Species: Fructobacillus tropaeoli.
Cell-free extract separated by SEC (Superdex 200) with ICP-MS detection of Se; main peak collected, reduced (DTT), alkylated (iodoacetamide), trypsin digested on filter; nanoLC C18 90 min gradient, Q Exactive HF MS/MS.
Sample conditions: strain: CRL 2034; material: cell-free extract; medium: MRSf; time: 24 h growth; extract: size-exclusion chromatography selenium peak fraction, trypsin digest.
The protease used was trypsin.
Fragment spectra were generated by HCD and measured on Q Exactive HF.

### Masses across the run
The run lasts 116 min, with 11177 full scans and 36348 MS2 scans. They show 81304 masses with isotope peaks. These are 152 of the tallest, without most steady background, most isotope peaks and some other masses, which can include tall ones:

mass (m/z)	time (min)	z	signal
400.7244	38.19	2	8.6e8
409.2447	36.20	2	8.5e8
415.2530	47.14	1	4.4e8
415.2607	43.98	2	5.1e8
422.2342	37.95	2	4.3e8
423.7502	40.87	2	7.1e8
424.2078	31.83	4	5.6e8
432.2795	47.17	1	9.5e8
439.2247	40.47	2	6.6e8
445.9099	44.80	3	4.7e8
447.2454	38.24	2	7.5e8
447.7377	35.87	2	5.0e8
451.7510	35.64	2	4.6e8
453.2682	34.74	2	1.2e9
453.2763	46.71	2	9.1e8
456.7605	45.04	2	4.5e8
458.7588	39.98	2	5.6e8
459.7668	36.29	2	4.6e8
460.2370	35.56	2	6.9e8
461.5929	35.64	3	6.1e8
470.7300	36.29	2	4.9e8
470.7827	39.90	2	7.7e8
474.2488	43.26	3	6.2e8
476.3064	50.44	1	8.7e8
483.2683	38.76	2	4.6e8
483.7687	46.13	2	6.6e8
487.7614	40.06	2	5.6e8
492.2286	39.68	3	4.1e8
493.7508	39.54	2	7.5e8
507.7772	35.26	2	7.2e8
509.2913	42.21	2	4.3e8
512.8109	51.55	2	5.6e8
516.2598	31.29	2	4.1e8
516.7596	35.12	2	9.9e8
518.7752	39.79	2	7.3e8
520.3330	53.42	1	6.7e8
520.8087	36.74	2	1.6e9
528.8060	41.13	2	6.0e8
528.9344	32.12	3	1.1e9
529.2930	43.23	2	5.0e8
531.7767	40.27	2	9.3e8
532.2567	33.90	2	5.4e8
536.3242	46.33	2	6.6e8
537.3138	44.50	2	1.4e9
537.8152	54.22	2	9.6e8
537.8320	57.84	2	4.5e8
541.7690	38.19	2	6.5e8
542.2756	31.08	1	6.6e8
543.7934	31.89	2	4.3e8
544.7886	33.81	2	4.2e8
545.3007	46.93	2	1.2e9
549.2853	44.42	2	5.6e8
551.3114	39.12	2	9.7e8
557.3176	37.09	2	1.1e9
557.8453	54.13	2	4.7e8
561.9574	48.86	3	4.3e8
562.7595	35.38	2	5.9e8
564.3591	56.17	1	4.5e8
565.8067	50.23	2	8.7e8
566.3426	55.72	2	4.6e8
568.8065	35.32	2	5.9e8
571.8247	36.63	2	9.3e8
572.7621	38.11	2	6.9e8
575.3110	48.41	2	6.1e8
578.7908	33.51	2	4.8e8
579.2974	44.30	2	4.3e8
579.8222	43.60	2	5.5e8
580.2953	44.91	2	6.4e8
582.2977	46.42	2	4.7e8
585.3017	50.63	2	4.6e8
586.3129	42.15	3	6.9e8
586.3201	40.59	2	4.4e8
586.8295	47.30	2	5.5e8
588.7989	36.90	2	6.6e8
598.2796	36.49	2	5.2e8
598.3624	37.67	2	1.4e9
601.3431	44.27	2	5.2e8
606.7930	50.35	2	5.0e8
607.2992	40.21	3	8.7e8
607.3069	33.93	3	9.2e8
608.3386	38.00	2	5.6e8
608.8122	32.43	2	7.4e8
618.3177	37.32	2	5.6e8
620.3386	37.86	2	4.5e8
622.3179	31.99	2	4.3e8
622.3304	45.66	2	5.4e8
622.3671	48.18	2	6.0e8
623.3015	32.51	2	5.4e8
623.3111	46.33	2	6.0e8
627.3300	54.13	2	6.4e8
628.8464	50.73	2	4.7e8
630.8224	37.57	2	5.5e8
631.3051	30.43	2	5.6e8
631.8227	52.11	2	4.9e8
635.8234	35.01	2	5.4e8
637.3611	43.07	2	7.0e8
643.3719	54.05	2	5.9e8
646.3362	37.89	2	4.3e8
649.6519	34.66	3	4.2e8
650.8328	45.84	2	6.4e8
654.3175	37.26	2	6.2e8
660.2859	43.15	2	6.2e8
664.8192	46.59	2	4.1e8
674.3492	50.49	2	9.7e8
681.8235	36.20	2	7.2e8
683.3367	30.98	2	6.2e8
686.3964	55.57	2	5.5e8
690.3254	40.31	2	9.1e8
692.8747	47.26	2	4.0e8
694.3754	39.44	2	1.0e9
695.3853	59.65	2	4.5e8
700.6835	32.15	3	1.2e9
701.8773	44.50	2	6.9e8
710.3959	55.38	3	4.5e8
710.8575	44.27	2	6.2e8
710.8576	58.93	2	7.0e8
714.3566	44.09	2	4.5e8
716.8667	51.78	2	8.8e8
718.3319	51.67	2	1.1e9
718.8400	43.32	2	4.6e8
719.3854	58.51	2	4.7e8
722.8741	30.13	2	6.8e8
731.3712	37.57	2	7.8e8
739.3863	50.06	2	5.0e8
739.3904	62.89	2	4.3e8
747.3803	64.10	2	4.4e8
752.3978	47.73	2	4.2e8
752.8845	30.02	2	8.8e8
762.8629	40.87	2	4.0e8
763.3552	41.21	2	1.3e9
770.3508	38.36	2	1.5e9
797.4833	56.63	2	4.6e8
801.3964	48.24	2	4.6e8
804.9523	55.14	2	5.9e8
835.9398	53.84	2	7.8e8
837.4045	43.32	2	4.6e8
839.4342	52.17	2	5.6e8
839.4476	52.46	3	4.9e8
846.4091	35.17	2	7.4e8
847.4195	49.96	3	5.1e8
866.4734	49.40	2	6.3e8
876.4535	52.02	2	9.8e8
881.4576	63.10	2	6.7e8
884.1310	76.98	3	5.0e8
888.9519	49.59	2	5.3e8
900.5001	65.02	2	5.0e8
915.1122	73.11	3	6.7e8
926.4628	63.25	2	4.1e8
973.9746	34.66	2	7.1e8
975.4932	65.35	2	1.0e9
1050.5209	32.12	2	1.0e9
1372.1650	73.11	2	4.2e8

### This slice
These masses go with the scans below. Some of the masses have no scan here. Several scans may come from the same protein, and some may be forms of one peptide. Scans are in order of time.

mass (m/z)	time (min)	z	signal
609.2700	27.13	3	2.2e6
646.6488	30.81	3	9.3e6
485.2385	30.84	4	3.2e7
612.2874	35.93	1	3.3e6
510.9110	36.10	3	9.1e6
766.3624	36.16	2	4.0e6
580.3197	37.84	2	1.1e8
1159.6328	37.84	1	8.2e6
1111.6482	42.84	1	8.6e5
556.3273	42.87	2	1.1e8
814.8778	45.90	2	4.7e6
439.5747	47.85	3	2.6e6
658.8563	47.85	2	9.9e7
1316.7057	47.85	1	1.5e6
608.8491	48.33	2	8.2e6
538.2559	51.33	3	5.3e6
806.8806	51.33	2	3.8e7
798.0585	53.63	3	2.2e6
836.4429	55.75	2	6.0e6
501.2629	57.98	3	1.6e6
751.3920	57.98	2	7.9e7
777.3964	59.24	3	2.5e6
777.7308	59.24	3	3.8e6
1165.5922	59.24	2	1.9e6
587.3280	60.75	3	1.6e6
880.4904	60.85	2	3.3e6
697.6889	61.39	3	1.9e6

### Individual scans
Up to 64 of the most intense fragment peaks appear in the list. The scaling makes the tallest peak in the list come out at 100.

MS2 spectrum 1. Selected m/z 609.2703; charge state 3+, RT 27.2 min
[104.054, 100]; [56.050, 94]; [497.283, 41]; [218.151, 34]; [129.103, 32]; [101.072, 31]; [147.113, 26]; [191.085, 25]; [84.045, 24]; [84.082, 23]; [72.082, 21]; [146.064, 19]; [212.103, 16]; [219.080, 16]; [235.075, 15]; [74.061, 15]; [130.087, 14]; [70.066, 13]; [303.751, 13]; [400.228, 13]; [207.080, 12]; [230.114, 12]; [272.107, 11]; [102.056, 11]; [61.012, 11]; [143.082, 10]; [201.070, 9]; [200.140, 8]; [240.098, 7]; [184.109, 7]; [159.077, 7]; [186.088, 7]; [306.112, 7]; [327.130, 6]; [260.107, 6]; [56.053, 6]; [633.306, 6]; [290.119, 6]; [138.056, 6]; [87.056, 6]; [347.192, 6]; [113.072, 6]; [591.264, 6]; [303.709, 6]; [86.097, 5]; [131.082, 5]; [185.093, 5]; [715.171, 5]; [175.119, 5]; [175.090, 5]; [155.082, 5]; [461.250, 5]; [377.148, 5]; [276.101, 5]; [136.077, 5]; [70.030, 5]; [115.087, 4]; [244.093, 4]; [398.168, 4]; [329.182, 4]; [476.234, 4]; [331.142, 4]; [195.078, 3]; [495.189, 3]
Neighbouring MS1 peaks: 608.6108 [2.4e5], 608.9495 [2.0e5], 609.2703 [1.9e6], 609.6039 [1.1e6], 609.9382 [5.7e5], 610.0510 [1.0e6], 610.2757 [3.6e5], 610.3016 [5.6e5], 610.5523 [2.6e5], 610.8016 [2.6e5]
What each peak is: imm(V) = 72.082 | y1++ = 74.061 | imm(E-H2O) = 84.045 | imm(K-NH3) = 84.082 | imm(N) = 87.056 | imm(Q) = 101.072 | imm(E) = 102.056 | imm(M) = 104.054 | y1-H2O+ = 129.103 | y1-NH3+ = 130.087 | y1+ = 147.113 | a2+ = 191.085 | y2-H2O+ = 200.140 | b2-H2O+ = 201.070 | int(SAA-H2O) = 212.103 | y2+ = 218.151 | b2+ = 219.080 | int(SAA) = 230.114 | b3-H2O+ = 272.107 | b3+ = 290.119 | y3-H2O+ = 329.182 | y3+ = 347.192 | int(SAAM(ox)) = 377.148 | y4+ = 476.234 | y5+ = 591.264
Putative peptide: MSAAM(ox)QVNEKEDEEAK
Match probability: 0.80
Close rivals: M(ox)SAAMQVNEKEDEEAK (prob. 0.10)

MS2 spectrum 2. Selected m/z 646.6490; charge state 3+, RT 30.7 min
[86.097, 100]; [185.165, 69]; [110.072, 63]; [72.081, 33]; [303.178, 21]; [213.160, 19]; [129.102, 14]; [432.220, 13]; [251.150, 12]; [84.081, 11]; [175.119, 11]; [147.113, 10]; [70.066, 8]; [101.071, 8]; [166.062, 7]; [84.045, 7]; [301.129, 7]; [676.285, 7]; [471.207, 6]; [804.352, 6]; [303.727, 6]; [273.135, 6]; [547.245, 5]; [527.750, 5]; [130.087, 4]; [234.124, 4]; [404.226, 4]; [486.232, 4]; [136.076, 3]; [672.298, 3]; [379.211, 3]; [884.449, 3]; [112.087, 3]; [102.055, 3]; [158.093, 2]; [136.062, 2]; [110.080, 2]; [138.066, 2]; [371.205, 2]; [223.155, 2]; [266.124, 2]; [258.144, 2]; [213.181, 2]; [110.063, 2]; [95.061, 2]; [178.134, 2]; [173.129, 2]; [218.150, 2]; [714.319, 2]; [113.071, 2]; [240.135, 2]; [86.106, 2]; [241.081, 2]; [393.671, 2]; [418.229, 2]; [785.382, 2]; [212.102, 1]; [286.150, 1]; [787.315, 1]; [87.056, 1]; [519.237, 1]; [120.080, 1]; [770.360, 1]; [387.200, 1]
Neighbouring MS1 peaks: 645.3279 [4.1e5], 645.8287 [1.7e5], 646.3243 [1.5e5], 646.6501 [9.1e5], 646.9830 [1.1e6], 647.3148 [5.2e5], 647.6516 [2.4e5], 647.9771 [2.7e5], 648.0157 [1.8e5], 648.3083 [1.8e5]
What each peak is: imm(V) = 72.081 | imm(E-H2O) = 84.045 | imm(L/I) = 86.097 | imm(Q) = 101.071 | imm(E) = 102.055 | imm(H) = 110.072 | imm(R-NH3) = 112.087 | y1-NH3+ = 158.093 | y1+ = 175.119 | a2+ = 185.165 | b2+ = 213.160 | int(IH-CO) = 223.155 | int(IH) = 251.150 | int(HQ) = 266.124 | y2-NH3+ = 286.150 | y2+ = 303.178 | int(DRV) = 371.205 | int(IHQ) = 379.211 | y6-H2O++ = 393.671 | y3+ = 432.220 | y7++ = 471.207 | int(DDRV) = 486.232 | y8-NH3++ = 519.237 | y8++ = 527.750 | y4+ = 547.245 | y5+ = 676.285 | y12++ = 770.360 | y6-NH3+ = 787.315 | y6+ = 804.352 | b8+ = 884.449
Putative peptide: LVADDRVDIHQEDEQR
Match probability: 0.99
Close rivals: -

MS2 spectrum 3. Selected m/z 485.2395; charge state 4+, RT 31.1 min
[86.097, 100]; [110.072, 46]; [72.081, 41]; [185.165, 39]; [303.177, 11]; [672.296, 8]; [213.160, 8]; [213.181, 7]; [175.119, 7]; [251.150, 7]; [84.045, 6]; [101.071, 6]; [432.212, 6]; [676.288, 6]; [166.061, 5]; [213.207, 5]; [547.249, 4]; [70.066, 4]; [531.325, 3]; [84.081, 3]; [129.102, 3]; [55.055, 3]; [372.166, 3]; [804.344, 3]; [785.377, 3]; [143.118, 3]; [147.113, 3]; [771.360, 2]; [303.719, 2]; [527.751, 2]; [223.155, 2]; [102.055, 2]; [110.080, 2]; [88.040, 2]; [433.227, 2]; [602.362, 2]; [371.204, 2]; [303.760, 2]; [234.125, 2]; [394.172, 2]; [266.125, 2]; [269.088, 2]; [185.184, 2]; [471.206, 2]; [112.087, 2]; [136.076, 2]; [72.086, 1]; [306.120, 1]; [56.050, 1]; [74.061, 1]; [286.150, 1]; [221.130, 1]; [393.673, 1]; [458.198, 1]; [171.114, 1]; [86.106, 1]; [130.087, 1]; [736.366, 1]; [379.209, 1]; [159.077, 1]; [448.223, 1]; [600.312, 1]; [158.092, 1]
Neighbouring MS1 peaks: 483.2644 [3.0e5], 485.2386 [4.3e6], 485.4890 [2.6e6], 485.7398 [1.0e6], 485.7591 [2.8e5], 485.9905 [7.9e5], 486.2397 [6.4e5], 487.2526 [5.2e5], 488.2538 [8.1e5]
The same neutral mass as scan 2, at another charge and at about the same time. The peaks in common include that scan's y1+, y2+, y3+, y4+, y5+, y6+, y7++ and y8++.
What each peak is: imm(V) = 72.081 | imm(E-H2O) = 84.045 | imm(L/I) = 86.097 | imm(D) = 88.040 | imm(Q) = 101.071 | imm(E) = 102.055 | imm(H) = 110.072 | imm(R-NH3) = 112.087 | int(VA-CO) = 143.118 | y1-NH3+ = 158.092 | int(VA) = 171.114 | y1+ = 175.119 | a2+ = 185.165 | b2+ = 213.160 | int(IH-CO) = 223.155 | int(IH) = 251.150 | int(HQ) = 266.125 | y2-NH3+ = 286.150 | y2+ = 303.177 | int(DRV) = 371.204 | int(IHQ) = 379.209 | y6-H2O++ = 393.673 | y3+ = 432.212 | int(ADDR) = 458.198 | y7++ = 471.206 | y8++ = 527.751 | y4+ = 547.249 | y5+ = 676.288 | y6+ = 804.344
Putative peptide: LVADDRVDIHQEDEQR
Match probability: 0.99
Close rivals: -

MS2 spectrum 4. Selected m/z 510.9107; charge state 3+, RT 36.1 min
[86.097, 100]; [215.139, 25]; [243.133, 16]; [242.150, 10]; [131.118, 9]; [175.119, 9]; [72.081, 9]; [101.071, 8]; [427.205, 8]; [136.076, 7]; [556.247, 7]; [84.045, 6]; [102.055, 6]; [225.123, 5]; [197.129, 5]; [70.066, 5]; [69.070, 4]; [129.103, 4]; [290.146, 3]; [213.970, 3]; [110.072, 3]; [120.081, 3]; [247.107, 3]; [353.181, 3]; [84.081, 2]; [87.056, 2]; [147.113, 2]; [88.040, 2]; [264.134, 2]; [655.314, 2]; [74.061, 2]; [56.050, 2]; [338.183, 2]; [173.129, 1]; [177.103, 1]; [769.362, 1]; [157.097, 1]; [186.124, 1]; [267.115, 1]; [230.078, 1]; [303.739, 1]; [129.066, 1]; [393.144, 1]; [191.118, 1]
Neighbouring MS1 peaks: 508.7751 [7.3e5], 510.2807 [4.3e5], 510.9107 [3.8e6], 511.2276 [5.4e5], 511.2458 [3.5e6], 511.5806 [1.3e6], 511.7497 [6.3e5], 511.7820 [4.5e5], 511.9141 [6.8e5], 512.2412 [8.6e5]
What each peak is: imm(V) = 72.081 | imm(E-H2O) = 84.045 | imm(L/I) = 86.097 | imm(N) = 87.056 | imm(D) = 88.040 | imm(Q) = 101.071 | imm(E) = 102.055 | imm(H) = 110.072 | imm(Y) = 136.076 | y1+ = 175.119 | a2+ = 215.139 | b2-H2O+ = 225.123 | int(DN) = 230.078 | int(LQ) = 242.150 | b2+ = 243.133 | y2+ = 290.146 | y3+ = 427.205 | y4+ = 556.247 | y5+ = 655.314 | y6+ = 769.362
Putative peptide: IELQYDNVEHDR
Match probability: 0.99
Close rivals: -

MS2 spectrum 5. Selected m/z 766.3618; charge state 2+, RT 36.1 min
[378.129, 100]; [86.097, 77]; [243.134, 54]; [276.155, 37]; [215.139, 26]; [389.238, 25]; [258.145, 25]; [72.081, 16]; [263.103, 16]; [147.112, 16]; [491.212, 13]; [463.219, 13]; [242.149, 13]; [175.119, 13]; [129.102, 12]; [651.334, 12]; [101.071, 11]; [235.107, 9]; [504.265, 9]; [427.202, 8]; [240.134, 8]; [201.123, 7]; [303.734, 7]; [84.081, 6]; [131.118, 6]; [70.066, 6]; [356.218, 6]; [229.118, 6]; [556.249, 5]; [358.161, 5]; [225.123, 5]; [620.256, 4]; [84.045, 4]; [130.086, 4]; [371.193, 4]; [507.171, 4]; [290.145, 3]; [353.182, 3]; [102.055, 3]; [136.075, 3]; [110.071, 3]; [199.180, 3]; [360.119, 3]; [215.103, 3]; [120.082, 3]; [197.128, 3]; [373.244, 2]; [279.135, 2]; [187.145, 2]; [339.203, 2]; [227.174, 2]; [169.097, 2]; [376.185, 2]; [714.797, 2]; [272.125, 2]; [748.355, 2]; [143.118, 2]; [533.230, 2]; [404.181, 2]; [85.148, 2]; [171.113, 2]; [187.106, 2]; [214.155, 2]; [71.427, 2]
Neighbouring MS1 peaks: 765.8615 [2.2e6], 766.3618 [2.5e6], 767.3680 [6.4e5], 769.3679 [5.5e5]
What each peak is: imm(V) = 72.081 | imm(E-H2O) = 84.045 | imm(L/I) = 86.097 | imm(Q) = 101.071 | imm(E) = 102.055 | imm(H) = 110.071 | imm(Y) = 136.075 | y1+ = 175.119 | a2+ = 215.139 | b2-H2O+ = 225.123 | b2+ = 243.134 | y2+ = 290.145 | int(ELQ-H2O) = 353.182 | b3+ = 356.218 | int(ELQ) = 371.193 | y3+ = 427.202 | y4+ = 556.249
Putative peptide: IELQYDNVEHDR as its M+1 isotope
Match probability: 0.95
Close rivals: -

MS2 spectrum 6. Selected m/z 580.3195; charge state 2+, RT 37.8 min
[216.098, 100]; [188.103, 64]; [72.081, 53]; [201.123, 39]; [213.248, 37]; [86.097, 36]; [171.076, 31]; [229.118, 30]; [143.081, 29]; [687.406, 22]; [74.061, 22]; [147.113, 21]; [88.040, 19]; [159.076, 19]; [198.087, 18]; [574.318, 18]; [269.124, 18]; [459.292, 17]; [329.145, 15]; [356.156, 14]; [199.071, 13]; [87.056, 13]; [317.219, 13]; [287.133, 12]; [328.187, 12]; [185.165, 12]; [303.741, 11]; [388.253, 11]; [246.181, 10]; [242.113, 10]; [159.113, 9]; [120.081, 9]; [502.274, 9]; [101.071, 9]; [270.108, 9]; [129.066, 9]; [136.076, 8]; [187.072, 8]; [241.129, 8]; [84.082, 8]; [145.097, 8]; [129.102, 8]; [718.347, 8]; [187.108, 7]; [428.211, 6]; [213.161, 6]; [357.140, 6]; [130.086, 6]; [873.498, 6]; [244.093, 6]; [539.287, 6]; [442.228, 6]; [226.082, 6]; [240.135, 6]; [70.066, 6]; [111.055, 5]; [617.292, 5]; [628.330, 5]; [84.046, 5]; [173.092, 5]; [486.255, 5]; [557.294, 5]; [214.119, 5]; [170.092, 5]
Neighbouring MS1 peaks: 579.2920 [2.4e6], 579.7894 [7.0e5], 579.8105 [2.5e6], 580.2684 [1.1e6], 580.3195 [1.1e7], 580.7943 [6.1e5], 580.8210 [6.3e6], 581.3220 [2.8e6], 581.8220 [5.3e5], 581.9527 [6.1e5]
What each peak is: imm(V) = 72.081 | imm(T) = 74.061 | imm(K-NH3) = 84.082 | imm(L/I) = 86.097 | a1+ = 87.056 | imm(D) = 88.040 | y1-H2O+ = 129.102 | y1-NH3+ = 130.086 | int(AA) = 143.081 | int(TA-CO) = 145.097 | y1+ = 147.113 | int(AS) = 159.076 | int(SV-CO) = 159.113 | int(TA) = 173.092 | int(VI-CO) = 185.165 | int(DA) = 187.072 | int(SV) = 187.108 | a2+ = 188.103 | b2-H2O+ = 198.087 | b2-NH3+ = 199.071 | int(ID-CO) = 201.123 | int(VI) = 213.161 | int(AAA) = 214.119 | b2+ = 216.098 | int(ID) = 229.118 | y2+ = 246.181 | b3-H2O+ = 269.124 | b3-NH3+ = 270.108 | b3+ = 287.133 | y3+ = 317.219 | int(VID) = 328.187 | int(DAAA) = 329.145 | b4-H2O+ = 356.156 | b4-NH3+ = 357.140 | y4+ = 388.253 | y5+ = 459.292 | y6-NH3+ = 557.294 | y6+ = 574.318 | y7+ = 687.406 | y9+ = 873.498
Putative peptide: NTASVIDAAAVK
Match probability: 0.99
Close rivals: -

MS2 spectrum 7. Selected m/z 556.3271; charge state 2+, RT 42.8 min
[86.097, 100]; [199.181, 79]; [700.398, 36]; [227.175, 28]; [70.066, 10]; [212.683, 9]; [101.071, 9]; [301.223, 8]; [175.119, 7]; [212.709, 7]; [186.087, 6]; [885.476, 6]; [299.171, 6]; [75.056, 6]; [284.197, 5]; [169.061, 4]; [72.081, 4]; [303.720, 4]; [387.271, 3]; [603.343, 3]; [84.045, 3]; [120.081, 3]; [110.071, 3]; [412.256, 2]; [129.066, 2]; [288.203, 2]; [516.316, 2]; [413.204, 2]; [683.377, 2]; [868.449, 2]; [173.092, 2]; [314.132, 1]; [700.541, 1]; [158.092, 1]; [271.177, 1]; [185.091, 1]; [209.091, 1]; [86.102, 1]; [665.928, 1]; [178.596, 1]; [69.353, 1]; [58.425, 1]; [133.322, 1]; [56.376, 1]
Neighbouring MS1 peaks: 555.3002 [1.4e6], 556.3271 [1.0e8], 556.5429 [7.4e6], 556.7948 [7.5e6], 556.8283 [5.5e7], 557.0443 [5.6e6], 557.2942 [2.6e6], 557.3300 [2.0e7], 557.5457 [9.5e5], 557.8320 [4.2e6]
What each peak is: imm(P) = 70.066 | imm(V) = 72.081 | imm(E-H2O) = 84.045 | imm(L/I) = 86.097 | imm(Q) = 101.071 | y1-NH3+ = 158.092 | y1+ = 175.119 | int(PS) = 185.091 | int(GQ) = 186.087 | a2+ = 199.181 | b2+ = 227.175 | y2-NH3+ = 271.177 | b3+ = 284.197 | y2+ = 288.203 | int(IGQ) = 299.171 | int(PSE) = 314.132 | y3+ = 387.271 | b4+ = 412.256 | int(PSEV) = 413.204 | y4+ = 516.316 | y5+ = 603.343 | y6-NH3+ = 683.377 | y6+ = 700.398 | y8-NH3+ = 868.449 | y8+ = 885.476
Putative peptide: LIGQPSEVLR
Match probability: 0.99
Close rivals: -

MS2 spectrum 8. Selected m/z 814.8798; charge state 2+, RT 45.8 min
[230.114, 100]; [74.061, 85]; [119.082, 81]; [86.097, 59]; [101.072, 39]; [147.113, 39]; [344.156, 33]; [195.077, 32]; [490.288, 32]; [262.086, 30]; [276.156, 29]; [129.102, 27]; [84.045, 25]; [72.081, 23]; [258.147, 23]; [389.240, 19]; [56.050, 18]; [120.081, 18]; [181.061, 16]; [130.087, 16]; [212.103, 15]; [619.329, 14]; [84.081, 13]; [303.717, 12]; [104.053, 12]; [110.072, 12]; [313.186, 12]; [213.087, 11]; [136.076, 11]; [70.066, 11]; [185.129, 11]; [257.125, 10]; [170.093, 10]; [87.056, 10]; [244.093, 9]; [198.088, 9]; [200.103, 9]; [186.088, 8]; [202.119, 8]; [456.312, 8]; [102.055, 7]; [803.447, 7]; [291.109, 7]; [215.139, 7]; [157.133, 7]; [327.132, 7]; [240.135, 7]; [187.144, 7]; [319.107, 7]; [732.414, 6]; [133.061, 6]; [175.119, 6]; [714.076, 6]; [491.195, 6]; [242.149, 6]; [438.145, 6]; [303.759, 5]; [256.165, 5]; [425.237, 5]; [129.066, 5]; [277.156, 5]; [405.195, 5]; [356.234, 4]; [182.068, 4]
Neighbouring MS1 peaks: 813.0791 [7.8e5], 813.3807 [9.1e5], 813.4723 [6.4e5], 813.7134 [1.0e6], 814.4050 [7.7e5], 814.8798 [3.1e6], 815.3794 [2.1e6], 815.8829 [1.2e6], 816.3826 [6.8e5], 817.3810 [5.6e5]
What each peak is: a1+ = 74.061 | imm(E-H2O) = 84.045 | imm(K-NH3) = 84.081 | imm(L/I) = 86.097 | imm(N) = 87.056 | imm(Q) = 101.072 | imm(E) = 102.055 | imm(M) = 104.053 | y1-H2O+ = 129.102 | y1-NH3+ = 130.087 | imm(Y) = 136.076 | y1+ = 147.113 | int(AL-CO) = 157.133 | int(AL) = 185.129 | int(TL-CO) = 187.144 | a2+ = 202.119 | b2-H2O+ = 212.103 | b2-NH3+ = 213.087 | int(TL) = 215.139 | b2+ = 230.114 | y2-H2O+ = 258.147 | int(NM(ox)) = 262.086 | y2+ = 276.156 | int(NM(ox)G) = 319.107 | b3-NH3+ = 327.132 | b3+ = 344.156 | y3+ = 389.240 | y4+ = 490.288 | b4+ = 491.195 | y5+ = 619.329 | y6+ = 732.414 | y7+ = 803.447
Putative peptide: TQNM(ox)GYDALETLEK
Match probability: 0.99
Close rivals: -

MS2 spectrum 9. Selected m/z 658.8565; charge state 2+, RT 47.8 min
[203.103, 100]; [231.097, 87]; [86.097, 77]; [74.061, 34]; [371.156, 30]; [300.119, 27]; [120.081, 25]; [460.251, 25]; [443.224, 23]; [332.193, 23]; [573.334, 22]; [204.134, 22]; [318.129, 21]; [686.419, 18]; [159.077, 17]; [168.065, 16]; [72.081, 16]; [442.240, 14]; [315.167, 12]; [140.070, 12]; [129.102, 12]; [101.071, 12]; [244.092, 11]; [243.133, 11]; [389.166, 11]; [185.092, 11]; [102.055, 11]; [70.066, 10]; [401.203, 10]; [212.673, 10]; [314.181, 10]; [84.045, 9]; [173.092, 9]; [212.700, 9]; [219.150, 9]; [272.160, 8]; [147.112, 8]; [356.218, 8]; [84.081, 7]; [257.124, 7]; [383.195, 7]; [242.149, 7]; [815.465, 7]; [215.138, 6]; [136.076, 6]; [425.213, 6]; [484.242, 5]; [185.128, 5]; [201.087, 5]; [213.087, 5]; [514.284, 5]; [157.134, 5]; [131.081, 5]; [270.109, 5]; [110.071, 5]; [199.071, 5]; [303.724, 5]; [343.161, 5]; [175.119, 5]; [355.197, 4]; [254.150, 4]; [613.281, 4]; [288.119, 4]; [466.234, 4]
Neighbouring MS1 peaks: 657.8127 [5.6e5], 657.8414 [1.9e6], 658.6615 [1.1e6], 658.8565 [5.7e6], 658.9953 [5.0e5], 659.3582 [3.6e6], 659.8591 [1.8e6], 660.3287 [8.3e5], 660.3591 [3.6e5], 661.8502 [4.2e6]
What each peak is: a1+ = 74.061 | imm(E-H2O) = 84.045 | imm(K-NH3) = 84.081 | imm(L/I) = 86.097 | imm(Q) = 101.071 | imm(E) = 102.055 | y1-H2O+ = 129.102 | int(SA-CO) = 131.081 | y1+ = 147.112 | int(AL-CO) = 157.134 | int(SA) = 159.077 | int(AL) = 185.128 | a2+ = 203.103 | y2+ = 204.134 | b2-H2O+ = 213.087 | int(LE-CO) = 215.138 | b2+ = 231.097 | int(IQ) = 242.149 | int(LE) = 243.133 | int(SAL-H2O) = 254.150 | int(QQ) = 257.124 | int(ESA-H2O) = 270.109 | int(SAL) = 272.160 | int(ESA) = 288.119 | b3-H2O+ = 300.119 | y3-H2O+ = 314.181 | y3-NH3+ = 315.167 | b3+ = 318.129 | y3+ = 332.193 | int(LEL) = 356.218 | b4-H2O+ = 371.156 | b4+ = 389.166 | int(ESAL) = 401.203 | y4-H2O+ = 442.240 | y4-NH3+ = 443.224 | y4+ = 460.251 | b5-H2O+ = 484.242 | y5+ = 573.334 | b6-H2O+ = 613.281 | y6+ = 686.419 | y7+ = 815.465
Putative peptide: TESALELIQQGK
Match probability: 0.99
Close rivals: -

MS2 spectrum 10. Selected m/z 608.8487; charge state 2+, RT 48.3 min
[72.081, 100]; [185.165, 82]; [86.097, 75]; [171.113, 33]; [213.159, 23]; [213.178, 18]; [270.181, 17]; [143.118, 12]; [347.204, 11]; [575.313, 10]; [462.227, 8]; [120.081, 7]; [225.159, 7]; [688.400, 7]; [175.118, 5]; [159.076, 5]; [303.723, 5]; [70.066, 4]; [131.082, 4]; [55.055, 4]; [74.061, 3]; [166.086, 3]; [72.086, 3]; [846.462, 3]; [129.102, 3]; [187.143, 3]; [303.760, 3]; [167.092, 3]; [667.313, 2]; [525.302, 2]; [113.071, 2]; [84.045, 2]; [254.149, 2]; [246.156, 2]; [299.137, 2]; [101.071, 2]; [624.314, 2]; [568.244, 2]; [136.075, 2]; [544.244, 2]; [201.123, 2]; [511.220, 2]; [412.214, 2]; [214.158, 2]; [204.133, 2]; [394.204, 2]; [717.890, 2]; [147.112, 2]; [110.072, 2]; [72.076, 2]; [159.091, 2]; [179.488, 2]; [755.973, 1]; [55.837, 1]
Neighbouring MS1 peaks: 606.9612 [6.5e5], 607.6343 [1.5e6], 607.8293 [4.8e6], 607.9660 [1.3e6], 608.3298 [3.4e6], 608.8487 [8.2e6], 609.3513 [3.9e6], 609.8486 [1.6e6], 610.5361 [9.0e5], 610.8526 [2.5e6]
What each peak is: imm(V) = 72.081 | imm(T) = 74.061 | imm(L/I) = 86.097 | int(GT-CO) = 131.082 | int(LG-CO) = 143.118 | int(GT) = 159.076 | int(LG) = 171.113 | y1+ = 175.118 | a2+ = 185.165 | b2+ = 213.159 | y2+ = 246.156 | b3+ = 270.181 | y3+ = 347.204 | y4+ = 462.227 | y5+ = 575.313 | y6+ = 688.400 | y8+ = 846.462
Putative peptide: VLGTGTLLDTAR
Match probability: 0.99
Close rivals: -

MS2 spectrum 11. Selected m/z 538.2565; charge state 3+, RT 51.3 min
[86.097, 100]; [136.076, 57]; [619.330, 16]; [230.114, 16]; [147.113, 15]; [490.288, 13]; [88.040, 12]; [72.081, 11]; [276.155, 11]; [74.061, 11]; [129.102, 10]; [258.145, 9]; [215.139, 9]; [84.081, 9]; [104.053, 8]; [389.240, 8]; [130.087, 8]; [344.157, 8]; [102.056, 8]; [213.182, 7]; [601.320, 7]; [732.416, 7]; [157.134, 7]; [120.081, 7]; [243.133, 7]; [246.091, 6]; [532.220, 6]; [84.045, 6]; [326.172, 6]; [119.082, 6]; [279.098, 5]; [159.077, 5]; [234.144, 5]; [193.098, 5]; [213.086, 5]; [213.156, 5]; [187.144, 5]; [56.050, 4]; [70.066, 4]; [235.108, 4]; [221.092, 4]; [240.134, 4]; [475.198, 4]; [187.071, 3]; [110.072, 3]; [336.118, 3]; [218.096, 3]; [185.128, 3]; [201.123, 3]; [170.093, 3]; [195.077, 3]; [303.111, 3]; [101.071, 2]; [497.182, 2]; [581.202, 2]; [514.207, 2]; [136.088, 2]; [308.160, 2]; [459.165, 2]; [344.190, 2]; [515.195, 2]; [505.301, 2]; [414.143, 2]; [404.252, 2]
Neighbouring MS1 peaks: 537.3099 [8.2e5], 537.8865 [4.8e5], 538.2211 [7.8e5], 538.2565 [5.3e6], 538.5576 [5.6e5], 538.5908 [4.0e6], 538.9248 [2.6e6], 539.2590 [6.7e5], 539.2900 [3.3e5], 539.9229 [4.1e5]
Compared with scan 8, this peptide measures about 16.00 Da lighter. Shared peaks include scan 8's b2+, b3+, y1+, y2+, y3+, y4+, y5+ and y6+. Shifted by that mass: that scan's b4+ to 475.198.
What each peak is: y1++ = 74.061 | imm(E-H2O) = 84.045 | imm(K-NH3) = 84.081 | imm(L/I) = 86.097 | imm(D) = 88.040 | imm(Q) = 101.071 | imm(E) = 102.056 | imm(M) = 104.053 | y1-H2O+ = 129.102 | y1-NH3+ = 130.087 | imm(Y) = 136.076 | y1+ = 147.113 | int(AL-CO) = 157.134 | int(DA-CO) = 159.077 | int(AL) = 185.128 | int(DA) = 187.071 | int(TL-CO) = 187.144 | int(GY-CO) = 193.098 | b2-NH3+ = 213.086 | int(TL) = 215.139 | int(NM-CO) = 218.096 | int(GY) = 221.092 | b2+ = 230.114 | int(LE) = 243.133 | int(NM) = 246.091 | y2-H2O+ = 258.145 | y2+ = 276.155 | int(YD) = 279.098 | int(NMG) = 303.111 | int(GYD) = 336.118 | b3+ = 344.157 | y3+ = 389.240 | b4+ = 475.198 | y4+ = 490.288 | b5-H2O+ = 514.207 | b5-NH3+ = 515.195 | b5+ = 532.220 | y5-H2O+ = 601.320 | y5+ = 619.330 | y6+ = 732.416
Putative peptide: TQNMGYDALETLEK
Match probability: 0.99
Close rivals: -

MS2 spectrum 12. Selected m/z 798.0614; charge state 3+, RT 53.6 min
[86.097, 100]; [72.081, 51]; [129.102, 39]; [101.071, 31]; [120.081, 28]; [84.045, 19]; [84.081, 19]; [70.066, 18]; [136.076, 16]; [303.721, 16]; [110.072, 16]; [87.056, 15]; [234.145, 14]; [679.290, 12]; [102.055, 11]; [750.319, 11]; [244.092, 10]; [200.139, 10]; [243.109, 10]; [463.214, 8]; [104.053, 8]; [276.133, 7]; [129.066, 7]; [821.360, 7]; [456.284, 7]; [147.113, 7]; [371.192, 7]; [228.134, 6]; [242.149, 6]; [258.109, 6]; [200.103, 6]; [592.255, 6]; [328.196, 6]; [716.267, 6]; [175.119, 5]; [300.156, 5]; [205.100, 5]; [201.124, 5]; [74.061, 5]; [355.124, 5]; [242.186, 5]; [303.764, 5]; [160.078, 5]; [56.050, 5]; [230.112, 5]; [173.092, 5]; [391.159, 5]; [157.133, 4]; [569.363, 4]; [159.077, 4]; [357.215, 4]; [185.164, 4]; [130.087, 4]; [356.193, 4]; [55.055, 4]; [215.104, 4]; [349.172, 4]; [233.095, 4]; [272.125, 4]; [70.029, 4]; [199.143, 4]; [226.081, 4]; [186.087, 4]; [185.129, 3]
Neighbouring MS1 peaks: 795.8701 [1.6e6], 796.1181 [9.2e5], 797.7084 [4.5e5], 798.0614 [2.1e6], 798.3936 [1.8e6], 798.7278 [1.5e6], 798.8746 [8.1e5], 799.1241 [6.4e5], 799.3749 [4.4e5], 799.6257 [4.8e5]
What each peak is: imm(V) = 72.081 | y1++ = 74.061 | imm(E-H2O) = 84.045 | imm(K-NH3) = 84.081 | imm(L/I) = 86.097 | imm(N) = 87.056 | imm(Q) = 101.071 | imm(E) = 102.055 | imm(F) = 120.081 | y1-H2O+ = 129.102 | y1-NH3+ = 130.087 | y1+ = 147.113 | int(AS) = 159.077 | int(QA) = 200.103 | int(LN-CO) = 200.139 | int(DV) = 215.104 | int(NE-H2O) = 226.081 | int(LN) = 228.134 | int(AAS) = 230.112 | y2+ = 234.145 | int(LQ) = 242.149 | b2+ = 242.186 | int(NE) = 244.092 | int(QE) = 258.109 | int(FQ) = 276.133 | y3+ = 349.172 | int(NLQ) = 356.193 | b3+ = 357.215 | int(NEF) = 391.159 | b4+ = 456.284 | y4+ = 463.214 | b5+ = 569.363 | y5+ = 592.255 | y6+ = 679.290 | y7+ = 750.319 | y8+ = 821.360
Putative peptide: IKDVLNEFQENLQAASENDSK
Match probability: 0.99
Close rivals: -

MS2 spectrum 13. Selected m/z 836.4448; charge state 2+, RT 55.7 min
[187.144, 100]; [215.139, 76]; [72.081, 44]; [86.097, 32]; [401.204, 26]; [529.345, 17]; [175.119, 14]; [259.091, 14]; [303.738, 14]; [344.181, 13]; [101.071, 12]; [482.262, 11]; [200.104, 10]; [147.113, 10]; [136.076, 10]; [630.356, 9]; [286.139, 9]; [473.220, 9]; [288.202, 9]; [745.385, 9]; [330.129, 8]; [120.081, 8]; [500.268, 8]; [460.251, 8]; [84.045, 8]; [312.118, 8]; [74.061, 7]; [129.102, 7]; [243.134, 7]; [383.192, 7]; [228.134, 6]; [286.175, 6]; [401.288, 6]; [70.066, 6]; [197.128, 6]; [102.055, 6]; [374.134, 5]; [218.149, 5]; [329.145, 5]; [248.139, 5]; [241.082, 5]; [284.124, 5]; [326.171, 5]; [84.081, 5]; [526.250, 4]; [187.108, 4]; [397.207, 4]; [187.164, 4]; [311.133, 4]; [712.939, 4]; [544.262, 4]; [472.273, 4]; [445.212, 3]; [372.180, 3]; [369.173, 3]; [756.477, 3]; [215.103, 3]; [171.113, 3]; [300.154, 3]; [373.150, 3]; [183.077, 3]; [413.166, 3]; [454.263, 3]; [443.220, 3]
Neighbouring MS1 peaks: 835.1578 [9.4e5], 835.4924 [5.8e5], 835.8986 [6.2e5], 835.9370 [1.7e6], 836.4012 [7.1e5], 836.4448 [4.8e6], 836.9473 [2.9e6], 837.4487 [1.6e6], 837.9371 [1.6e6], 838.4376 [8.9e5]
What each peak is: none
Putative peptide: unidentified
A peptide near this m/z would explain some peaks: TLEEAQAGDNIGALLR, charge 2, m/z 835.94; its peaks: y1+ = 175.119 | b2+ = 215.139 | y2+ = 288.202 | b3+ = 344.181 | y3+ = 401.288 | y5+ = 529.345 | b5+ = 544.262 | y7+ = 756.477

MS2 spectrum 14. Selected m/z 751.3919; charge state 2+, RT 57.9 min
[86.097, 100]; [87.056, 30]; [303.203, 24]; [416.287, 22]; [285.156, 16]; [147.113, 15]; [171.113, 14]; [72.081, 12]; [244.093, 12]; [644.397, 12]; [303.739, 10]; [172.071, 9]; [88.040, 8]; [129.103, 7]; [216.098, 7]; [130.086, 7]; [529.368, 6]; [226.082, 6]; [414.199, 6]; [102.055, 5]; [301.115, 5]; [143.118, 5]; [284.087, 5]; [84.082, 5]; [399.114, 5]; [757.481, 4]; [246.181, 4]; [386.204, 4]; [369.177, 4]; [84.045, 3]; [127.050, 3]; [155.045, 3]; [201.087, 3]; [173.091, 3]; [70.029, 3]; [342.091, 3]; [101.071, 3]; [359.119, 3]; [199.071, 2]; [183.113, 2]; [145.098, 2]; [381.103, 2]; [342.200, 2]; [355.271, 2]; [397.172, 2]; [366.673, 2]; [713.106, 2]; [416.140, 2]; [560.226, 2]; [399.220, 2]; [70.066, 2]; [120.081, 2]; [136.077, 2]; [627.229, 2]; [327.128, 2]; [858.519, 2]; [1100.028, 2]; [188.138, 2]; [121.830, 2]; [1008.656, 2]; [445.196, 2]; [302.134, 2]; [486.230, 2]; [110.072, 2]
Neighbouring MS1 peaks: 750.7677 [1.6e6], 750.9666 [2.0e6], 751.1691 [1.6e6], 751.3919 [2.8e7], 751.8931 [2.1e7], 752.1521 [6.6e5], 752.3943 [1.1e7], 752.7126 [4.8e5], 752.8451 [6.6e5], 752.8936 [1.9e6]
What each peak is: imm(V) = 72.081 | imm(E-H2O) = 84.045 | imm(K-NH3) = 84.082 | imm(L/I) = 86.097 | imm(N) = 87.056 | imm(D) = 88.040 | imm(E) = 102.055 | y1-H2O+ = 129.103 | y1-NH3+ = 130.086 | a2+ = 143.118 | y1+ = 147.113 | b2+ = 171.113 | int(GN) = 172.071 | int(NE-CO) = 216.098 | int(NE-H2O) = 226.082 | int(NE) = 244.093 | y2+ = 246.181 | b3+ = 285.156 | int(GNE) = 301.115 | y3+ = 303.203 | int(LDI) = 342.200 | int(NED) = 359.119 | a4+ = 386.204 | b4-NH3+ = 397.172 | b4+ = 414.199 | int(GNED) = 416.140 | y4+ = 416.287 | y5+ = 529.368 | b6-NH3+ = 627.229 | y6+ = 644.397 | y7+ = 757.481
Putative peptide: LGNEDDTLDILGVK
Match probability: 0.99
Close rivals: -

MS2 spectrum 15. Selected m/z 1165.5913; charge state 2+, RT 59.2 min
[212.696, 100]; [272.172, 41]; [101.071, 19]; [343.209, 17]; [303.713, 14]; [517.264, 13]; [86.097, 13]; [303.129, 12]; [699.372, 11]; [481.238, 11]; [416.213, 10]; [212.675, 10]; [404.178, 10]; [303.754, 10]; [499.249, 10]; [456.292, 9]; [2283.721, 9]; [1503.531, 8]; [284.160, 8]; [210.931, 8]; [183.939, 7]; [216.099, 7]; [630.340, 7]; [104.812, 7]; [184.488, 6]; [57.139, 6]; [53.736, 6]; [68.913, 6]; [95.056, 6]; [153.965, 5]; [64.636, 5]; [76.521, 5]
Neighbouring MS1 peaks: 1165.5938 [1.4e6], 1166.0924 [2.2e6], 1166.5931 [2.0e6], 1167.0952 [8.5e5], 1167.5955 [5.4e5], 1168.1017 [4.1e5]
What each peak is: imm(L/I) = 86.097 | imm(Q) = 101.071 | y2+ = 272.172 | b3-H2O+ = 284.160 | int(SSQ) = 303.129 | y3+ = 343.209 | int(TSSQ) = 404.178 | int(SSQI) = 416.213 | y4+ = 456.292 | b5-H2O+ = 499.249 | b5+ = 517.264 | b6+ = 630.340 | y7+ = 699.372
Putative peptide: LTSSQILSNM(ox)TYYLGGELAPR
Match probability: 0.90
Close rivals: -

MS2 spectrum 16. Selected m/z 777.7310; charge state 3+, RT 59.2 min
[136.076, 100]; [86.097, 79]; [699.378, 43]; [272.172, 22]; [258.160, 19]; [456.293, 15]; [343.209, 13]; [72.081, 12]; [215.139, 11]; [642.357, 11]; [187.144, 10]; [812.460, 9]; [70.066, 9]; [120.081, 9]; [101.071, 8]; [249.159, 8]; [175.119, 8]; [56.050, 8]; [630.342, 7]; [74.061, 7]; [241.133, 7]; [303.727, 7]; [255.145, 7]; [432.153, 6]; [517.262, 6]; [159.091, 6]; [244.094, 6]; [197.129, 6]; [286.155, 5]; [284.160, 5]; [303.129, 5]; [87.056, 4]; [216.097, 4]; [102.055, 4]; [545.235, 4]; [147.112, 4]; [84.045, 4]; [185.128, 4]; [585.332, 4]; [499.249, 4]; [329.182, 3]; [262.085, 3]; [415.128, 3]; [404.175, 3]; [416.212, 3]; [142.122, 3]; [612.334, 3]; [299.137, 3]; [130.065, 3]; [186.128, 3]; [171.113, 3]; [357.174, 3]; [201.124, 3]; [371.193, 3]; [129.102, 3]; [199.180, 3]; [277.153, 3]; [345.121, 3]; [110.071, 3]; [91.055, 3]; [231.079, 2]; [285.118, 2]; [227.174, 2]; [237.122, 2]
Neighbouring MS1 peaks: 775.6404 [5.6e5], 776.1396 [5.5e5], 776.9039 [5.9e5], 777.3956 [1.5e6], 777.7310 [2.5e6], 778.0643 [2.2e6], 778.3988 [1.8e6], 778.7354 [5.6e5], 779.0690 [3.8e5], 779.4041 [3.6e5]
What each peak is: imm(P) = 70.066 | imm(T) = 74.061 | imm(E-H2O) = 84.045 | imm(L/I) = 86.097 | imm(N) = 87.056 | imm(Q) = 101.071 | imm(E) = 102.055 | imm(Y) = 136.076 | int(LG) = 171.113 | y1+ = 175.119 | int(LA) = 185.128 | a2+ = 187.144 | b2-H2O+ = 197.129 | int(IL-CO) = 199.180 | int(LS) = 201.124 | b2+ = 215.139 | int(SQ) = 216.097 | int(IL) = 227.174 | int(GGE) = 244.094 | int(YL-CO) = 249.159 | y2-NH3+ = 255.145 | int(NM(ox)) = 262.085 | y2+ = 272.172 | int(YL) = 277.153 | b3-H2O+ = 284.160 | int(SSQ-H2O) = 285.118 | int(SSQ) = 303.129 | int(SQI) = 329.182 | y3+ = 343.209 | int(LGGE) = 357.174 | b4-H2O+ = 371.193 | int(TSSQ) = 404.175 | int(SSQI) = 416.212 | y4+ = 456.293 | b5-H2O+ = 499.249 | b5+ = 517.262 | y5+ = 585.332 | b6-H2O+ = 612.334 | b6+ = 630.342 | y6+ = 642.357 | y7+ = 699.378 | y8+ = 812.460
Putative peptide: LTSSQILSNM(ox)TYYLGGELAPR as its M+1 isotope
Match probability: 0.98
Close rivals: -

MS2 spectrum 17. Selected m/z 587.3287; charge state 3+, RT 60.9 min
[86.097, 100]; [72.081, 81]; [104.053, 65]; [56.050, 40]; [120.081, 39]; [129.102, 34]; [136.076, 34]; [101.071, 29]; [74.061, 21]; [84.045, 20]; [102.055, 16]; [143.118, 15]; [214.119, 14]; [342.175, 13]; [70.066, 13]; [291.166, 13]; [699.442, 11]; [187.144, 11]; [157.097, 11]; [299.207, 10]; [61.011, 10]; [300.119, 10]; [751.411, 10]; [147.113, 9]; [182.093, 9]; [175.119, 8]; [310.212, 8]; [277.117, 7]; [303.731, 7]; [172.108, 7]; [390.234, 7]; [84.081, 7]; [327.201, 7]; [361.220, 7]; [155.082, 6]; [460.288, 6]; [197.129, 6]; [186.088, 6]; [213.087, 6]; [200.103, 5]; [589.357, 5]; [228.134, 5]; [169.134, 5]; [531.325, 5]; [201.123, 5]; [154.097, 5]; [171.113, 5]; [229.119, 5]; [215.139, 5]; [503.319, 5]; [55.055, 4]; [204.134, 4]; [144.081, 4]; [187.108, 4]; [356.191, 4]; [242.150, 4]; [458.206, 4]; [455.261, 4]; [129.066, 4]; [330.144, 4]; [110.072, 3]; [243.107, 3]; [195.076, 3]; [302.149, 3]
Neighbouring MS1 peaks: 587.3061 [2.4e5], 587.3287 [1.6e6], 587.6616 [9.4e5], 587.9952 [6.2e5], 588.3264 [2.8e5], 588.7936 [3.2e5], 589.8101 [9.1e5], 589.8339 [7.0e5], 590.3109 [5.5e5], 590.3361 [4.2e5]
What each peak is: imm(V) = 72.081 | imm(Q-NH3) = 84.045 | imm(L/I) = 86.097 | imm(Q) = 101.071 | a2+ = 129.102 | imm(Y) = 136.076 | b2+ = 157.097 | y3-H2O++ = 172.108 | y1+ = 175.119 | b3+ = 214.119 | int(GAV) = 228.134 | a4+ = 299.207 | b4+ = 327.201 | int(VQQ) = 356.191 | y3+ = 361.220 | int(VQQV) = 455.261 | y4+ = 460.288 | y5+ = 531.325 | y7+ = 751.411
Putative peptide: GVGIIDVQQVYGAVSVR
Match probability: 0.98
Close rivals: -

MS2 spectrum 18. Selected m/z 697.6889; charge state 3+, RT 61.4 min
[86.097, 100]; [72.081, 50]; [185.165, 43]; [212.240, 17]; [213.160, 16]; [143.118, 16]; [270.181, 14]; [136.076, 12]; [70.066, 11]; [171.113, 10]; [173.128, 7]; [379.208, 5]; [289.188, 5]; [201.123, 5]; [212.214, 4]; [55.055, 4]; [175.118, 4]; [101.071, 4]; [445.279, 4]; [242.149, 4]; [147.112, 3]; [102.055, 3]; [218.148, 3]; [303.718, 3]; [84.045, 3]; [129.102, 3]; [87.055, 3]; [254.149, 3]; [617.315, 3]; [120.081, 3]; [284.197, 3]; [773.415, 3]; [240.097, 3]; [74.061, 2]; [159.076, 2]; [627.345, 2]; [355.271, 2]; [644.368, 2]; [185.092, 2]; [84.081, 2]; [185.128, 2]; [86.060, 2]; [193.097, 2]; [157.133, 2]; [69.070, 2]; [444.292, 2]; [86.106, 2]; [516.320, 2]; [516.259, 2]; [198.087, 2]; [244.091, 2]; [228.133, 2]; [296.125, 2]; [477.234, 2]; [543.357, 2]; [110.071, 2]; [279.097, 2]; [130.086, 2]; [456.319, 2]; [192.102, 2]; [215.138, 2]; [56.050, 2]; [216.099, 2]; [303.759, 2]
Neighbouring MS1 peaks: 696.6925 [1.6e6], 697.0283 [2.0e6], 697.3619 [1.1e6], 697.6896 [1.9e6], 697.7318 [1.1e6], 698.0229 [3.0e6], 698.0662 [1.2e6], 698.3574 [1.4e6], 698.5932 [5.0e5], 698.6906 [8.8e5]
What each peak is: imm(V) = 72.081 | imm(T) = 74.061 | imm(E-H2O) = 84.045 | imm(L/I) = 86.097 | imm(Q) = 101.071 | imm(E) = 102.055 | imm(H) = 110.071 | imm(F) = 120.081 | imm(Y) = 136.076 | int(IA-CO) = 157.133 | int(AS) = 159.076 | y1+ = 175.118 | int(IA) = 185.128 | a2+ = 185.165 | int(ASG-H2O) = 198.087 | b2+ = 213.160 | int(LT) = 215.138 | int(ASG) = 216.099 | int(QL) = 242.149 | int(DQ) = 244.091 | b3+ = 270.181 | int(YD) = 279.097 | int(IGI) = 284.197 | y3+ = 379.208 | y5+ = 617.315
Putative peptide: VIGIASGYDQLDELTHGFR
Match probability: 0.35
Close rivals: -
Probable co-eluting peptide: AVGTEHLLLALSLEQAGVAAK, charge 3, m/z 697.73; its peaks: y1+ = 147.112 | b2+ = 171.113 | y2+ = 218.148 | b3+ = 228.133 | y3+ = 289.188 | y5+ = 445.279 | y7+ = 644.368 | y8+ = 773.415

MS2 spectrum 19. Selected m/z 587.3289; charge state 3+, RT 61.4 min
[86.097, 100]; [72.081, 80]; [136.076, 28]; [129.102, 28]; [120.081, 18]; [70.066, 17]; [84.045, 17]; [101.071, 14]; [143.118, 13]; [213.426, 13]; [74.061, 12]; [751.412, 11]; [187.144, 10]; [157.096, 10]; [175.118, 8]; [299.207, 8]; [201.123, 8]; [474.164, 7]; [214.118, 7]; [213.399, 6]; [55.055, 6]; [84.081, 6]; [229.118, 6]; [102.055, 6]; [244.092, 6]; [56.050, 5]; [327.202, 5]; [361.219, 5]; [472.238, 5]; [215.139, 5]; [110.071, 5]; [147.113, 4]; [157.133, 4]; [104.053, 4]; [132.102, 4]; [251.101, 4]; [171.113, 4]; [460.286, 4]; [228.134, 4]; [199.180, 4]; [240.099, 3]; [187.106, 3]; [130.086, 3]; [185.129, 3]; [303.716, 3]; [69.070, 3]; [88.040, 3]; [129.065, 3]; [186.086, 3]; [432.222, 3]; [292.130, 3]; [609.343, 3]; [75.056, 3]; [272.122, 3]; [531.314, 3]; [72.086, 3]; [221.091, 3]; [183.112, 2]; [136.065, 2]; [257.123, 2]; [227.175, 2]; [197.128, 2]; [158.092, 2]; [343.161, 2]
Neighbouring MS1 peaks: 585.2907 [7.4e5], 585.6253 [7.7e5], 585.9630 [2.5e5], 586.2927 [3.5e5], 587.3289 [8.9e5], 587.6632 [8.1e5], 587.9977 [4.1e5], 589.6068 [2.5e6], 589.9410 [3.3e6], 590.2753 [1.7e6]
The same precursor as scan 17 and at about the same time. Recurring here: that scan's b2+, b3+, b4+, y1+, y3+, y4+ and y7+.
What each peak is: imm(V) = 72.081 | imm(Q-NH3) = 84.045 | imm(L/I) = 86.097 | imm(D) = 88.040 | imm(Q) = 101.071 | int(GA) = 129.065 | a2+ = 129.102 | imm(Y) = 136.076 | int(GI-CO) = 143.118 | b2+ = 157.096 | y1-NH3+ = 158.092 | int(GI) = 171.113 | y1+ = 175.118 | int(VS) = 187.106 | int(II-CO) = 199.180 | int(ID-CO) = 201.123 | b3+ = 214.118 | int(YG) = 221.091 | int(II) = 227.175 | int(VQ) = 228.134 | int(ID) = 229.118 | int(QQ) = 257.123 | int(YGA) = 292.130 | a4+ = 299.207 | b4+ = 327.202 | int(DVQ) = 343.161 | y3+ = 361.219 | y4+ = 460.286 | y7+ = 751.412
Putative peptide: GVGIIDVQQVYGAVSVR
Match probability: 0.90
Close rivals: -

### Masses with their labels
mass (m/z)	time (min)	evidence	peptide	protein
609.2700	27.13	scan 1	MSAAM(ox)QVNEKEDEEAK (site uncertain)	hprK
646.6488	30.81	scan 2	LVADDRVDIHQEDEQR	hprK
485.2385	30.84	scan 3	LVADDRVDIHQEDEQR	hprK
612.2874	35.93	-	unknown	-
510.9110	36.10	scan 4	IELQYDNVEHDR	Malate/lactate dehydrogenase (Mdh) (A0ABM9MV76)
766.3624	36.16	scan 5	IELQYDNVEHDR as its M+1 isotope	Malate/lactate dehydrogenase (Mdh) (A0ABM9MV76)
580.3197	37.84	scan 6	NTASVIDAAAVK	hprK
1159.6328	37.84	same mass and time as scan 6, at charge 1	NTASVIDAAAVK	hprK
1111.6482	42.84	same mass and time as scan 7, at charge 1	LIGQPSEVLR	hprK
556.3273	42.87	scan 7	LIGQPSEVLR	hprK
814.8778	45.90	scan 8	TQNM(ox)GYDALETLEK	hprK
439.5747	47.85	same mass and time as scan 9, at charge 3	TESALELIQQGK	hprK
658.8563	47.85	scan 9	TESALELIQQGK	hprK
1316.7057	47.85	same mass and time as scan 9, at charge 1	TESALELIQQGK	hprK
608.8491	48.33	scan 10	VLGTGTLLDTAR	Malate/lactate dehydrogenase (Mdh) (A0ABM9MV76)
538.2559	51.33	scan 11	TQNMGYDALETLEK	hprK
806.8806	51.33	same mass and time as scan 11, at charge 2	TQNMGYDALETLEK	hprK
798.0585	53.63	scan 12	IKDVLNEFQENLQAASENDSK	Replicative DNA helicase (A0A3F3H2H5)
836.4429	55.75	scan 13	unknown	-
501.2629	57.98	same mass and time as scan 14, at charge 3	LGNEDDTLDILGVK	hprK
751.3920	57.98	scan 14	LGNEDDTLDILGVK	hprK
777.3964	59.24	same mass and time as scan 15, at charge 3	LTSSQILSNM(ox)TYYLGGELAPR	hprK
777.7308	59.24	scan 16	LTSSQILSNM(ox)TYYLGGELAPR as its M+1 isotope	hprK
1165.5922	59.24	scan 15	LTSSQILSNM(ox)TYYLGGELAPR	hprK
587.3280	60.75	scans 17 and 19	GVGIIDVQQVYGAVSVR	hprK
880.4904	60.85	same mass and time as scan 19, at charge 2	GVGIIDVQQVYGAVSVR	hprK
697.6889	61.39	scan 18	VIGIASGYDQLDELTHGFR (only a guess)	Replicative DNA helicase (A0A3F3H2H5), if the peptide is right

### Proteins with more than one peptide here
- Scans 1, 2, 3, 6, 7, 8, 9, 11, 14, 15, 16, 17 and 19: 9 peptides of HPr kinase/phosphorylase (hprK, A0A3F3H8E9). These scans cover residues 116-136, 162-173, 176-201, 208-224, 248-261, 274-285, 288-301 and 303-318 of its 321 residues.
- Scans 4, 5 and 10: 2 peptides of Malate/lactate dehydrogenase (Mdh) (R53137_KAKDMLNK_00880, A0ABM9MV76). These scans cover residues 80-91 and 143-154 of its 308 residues.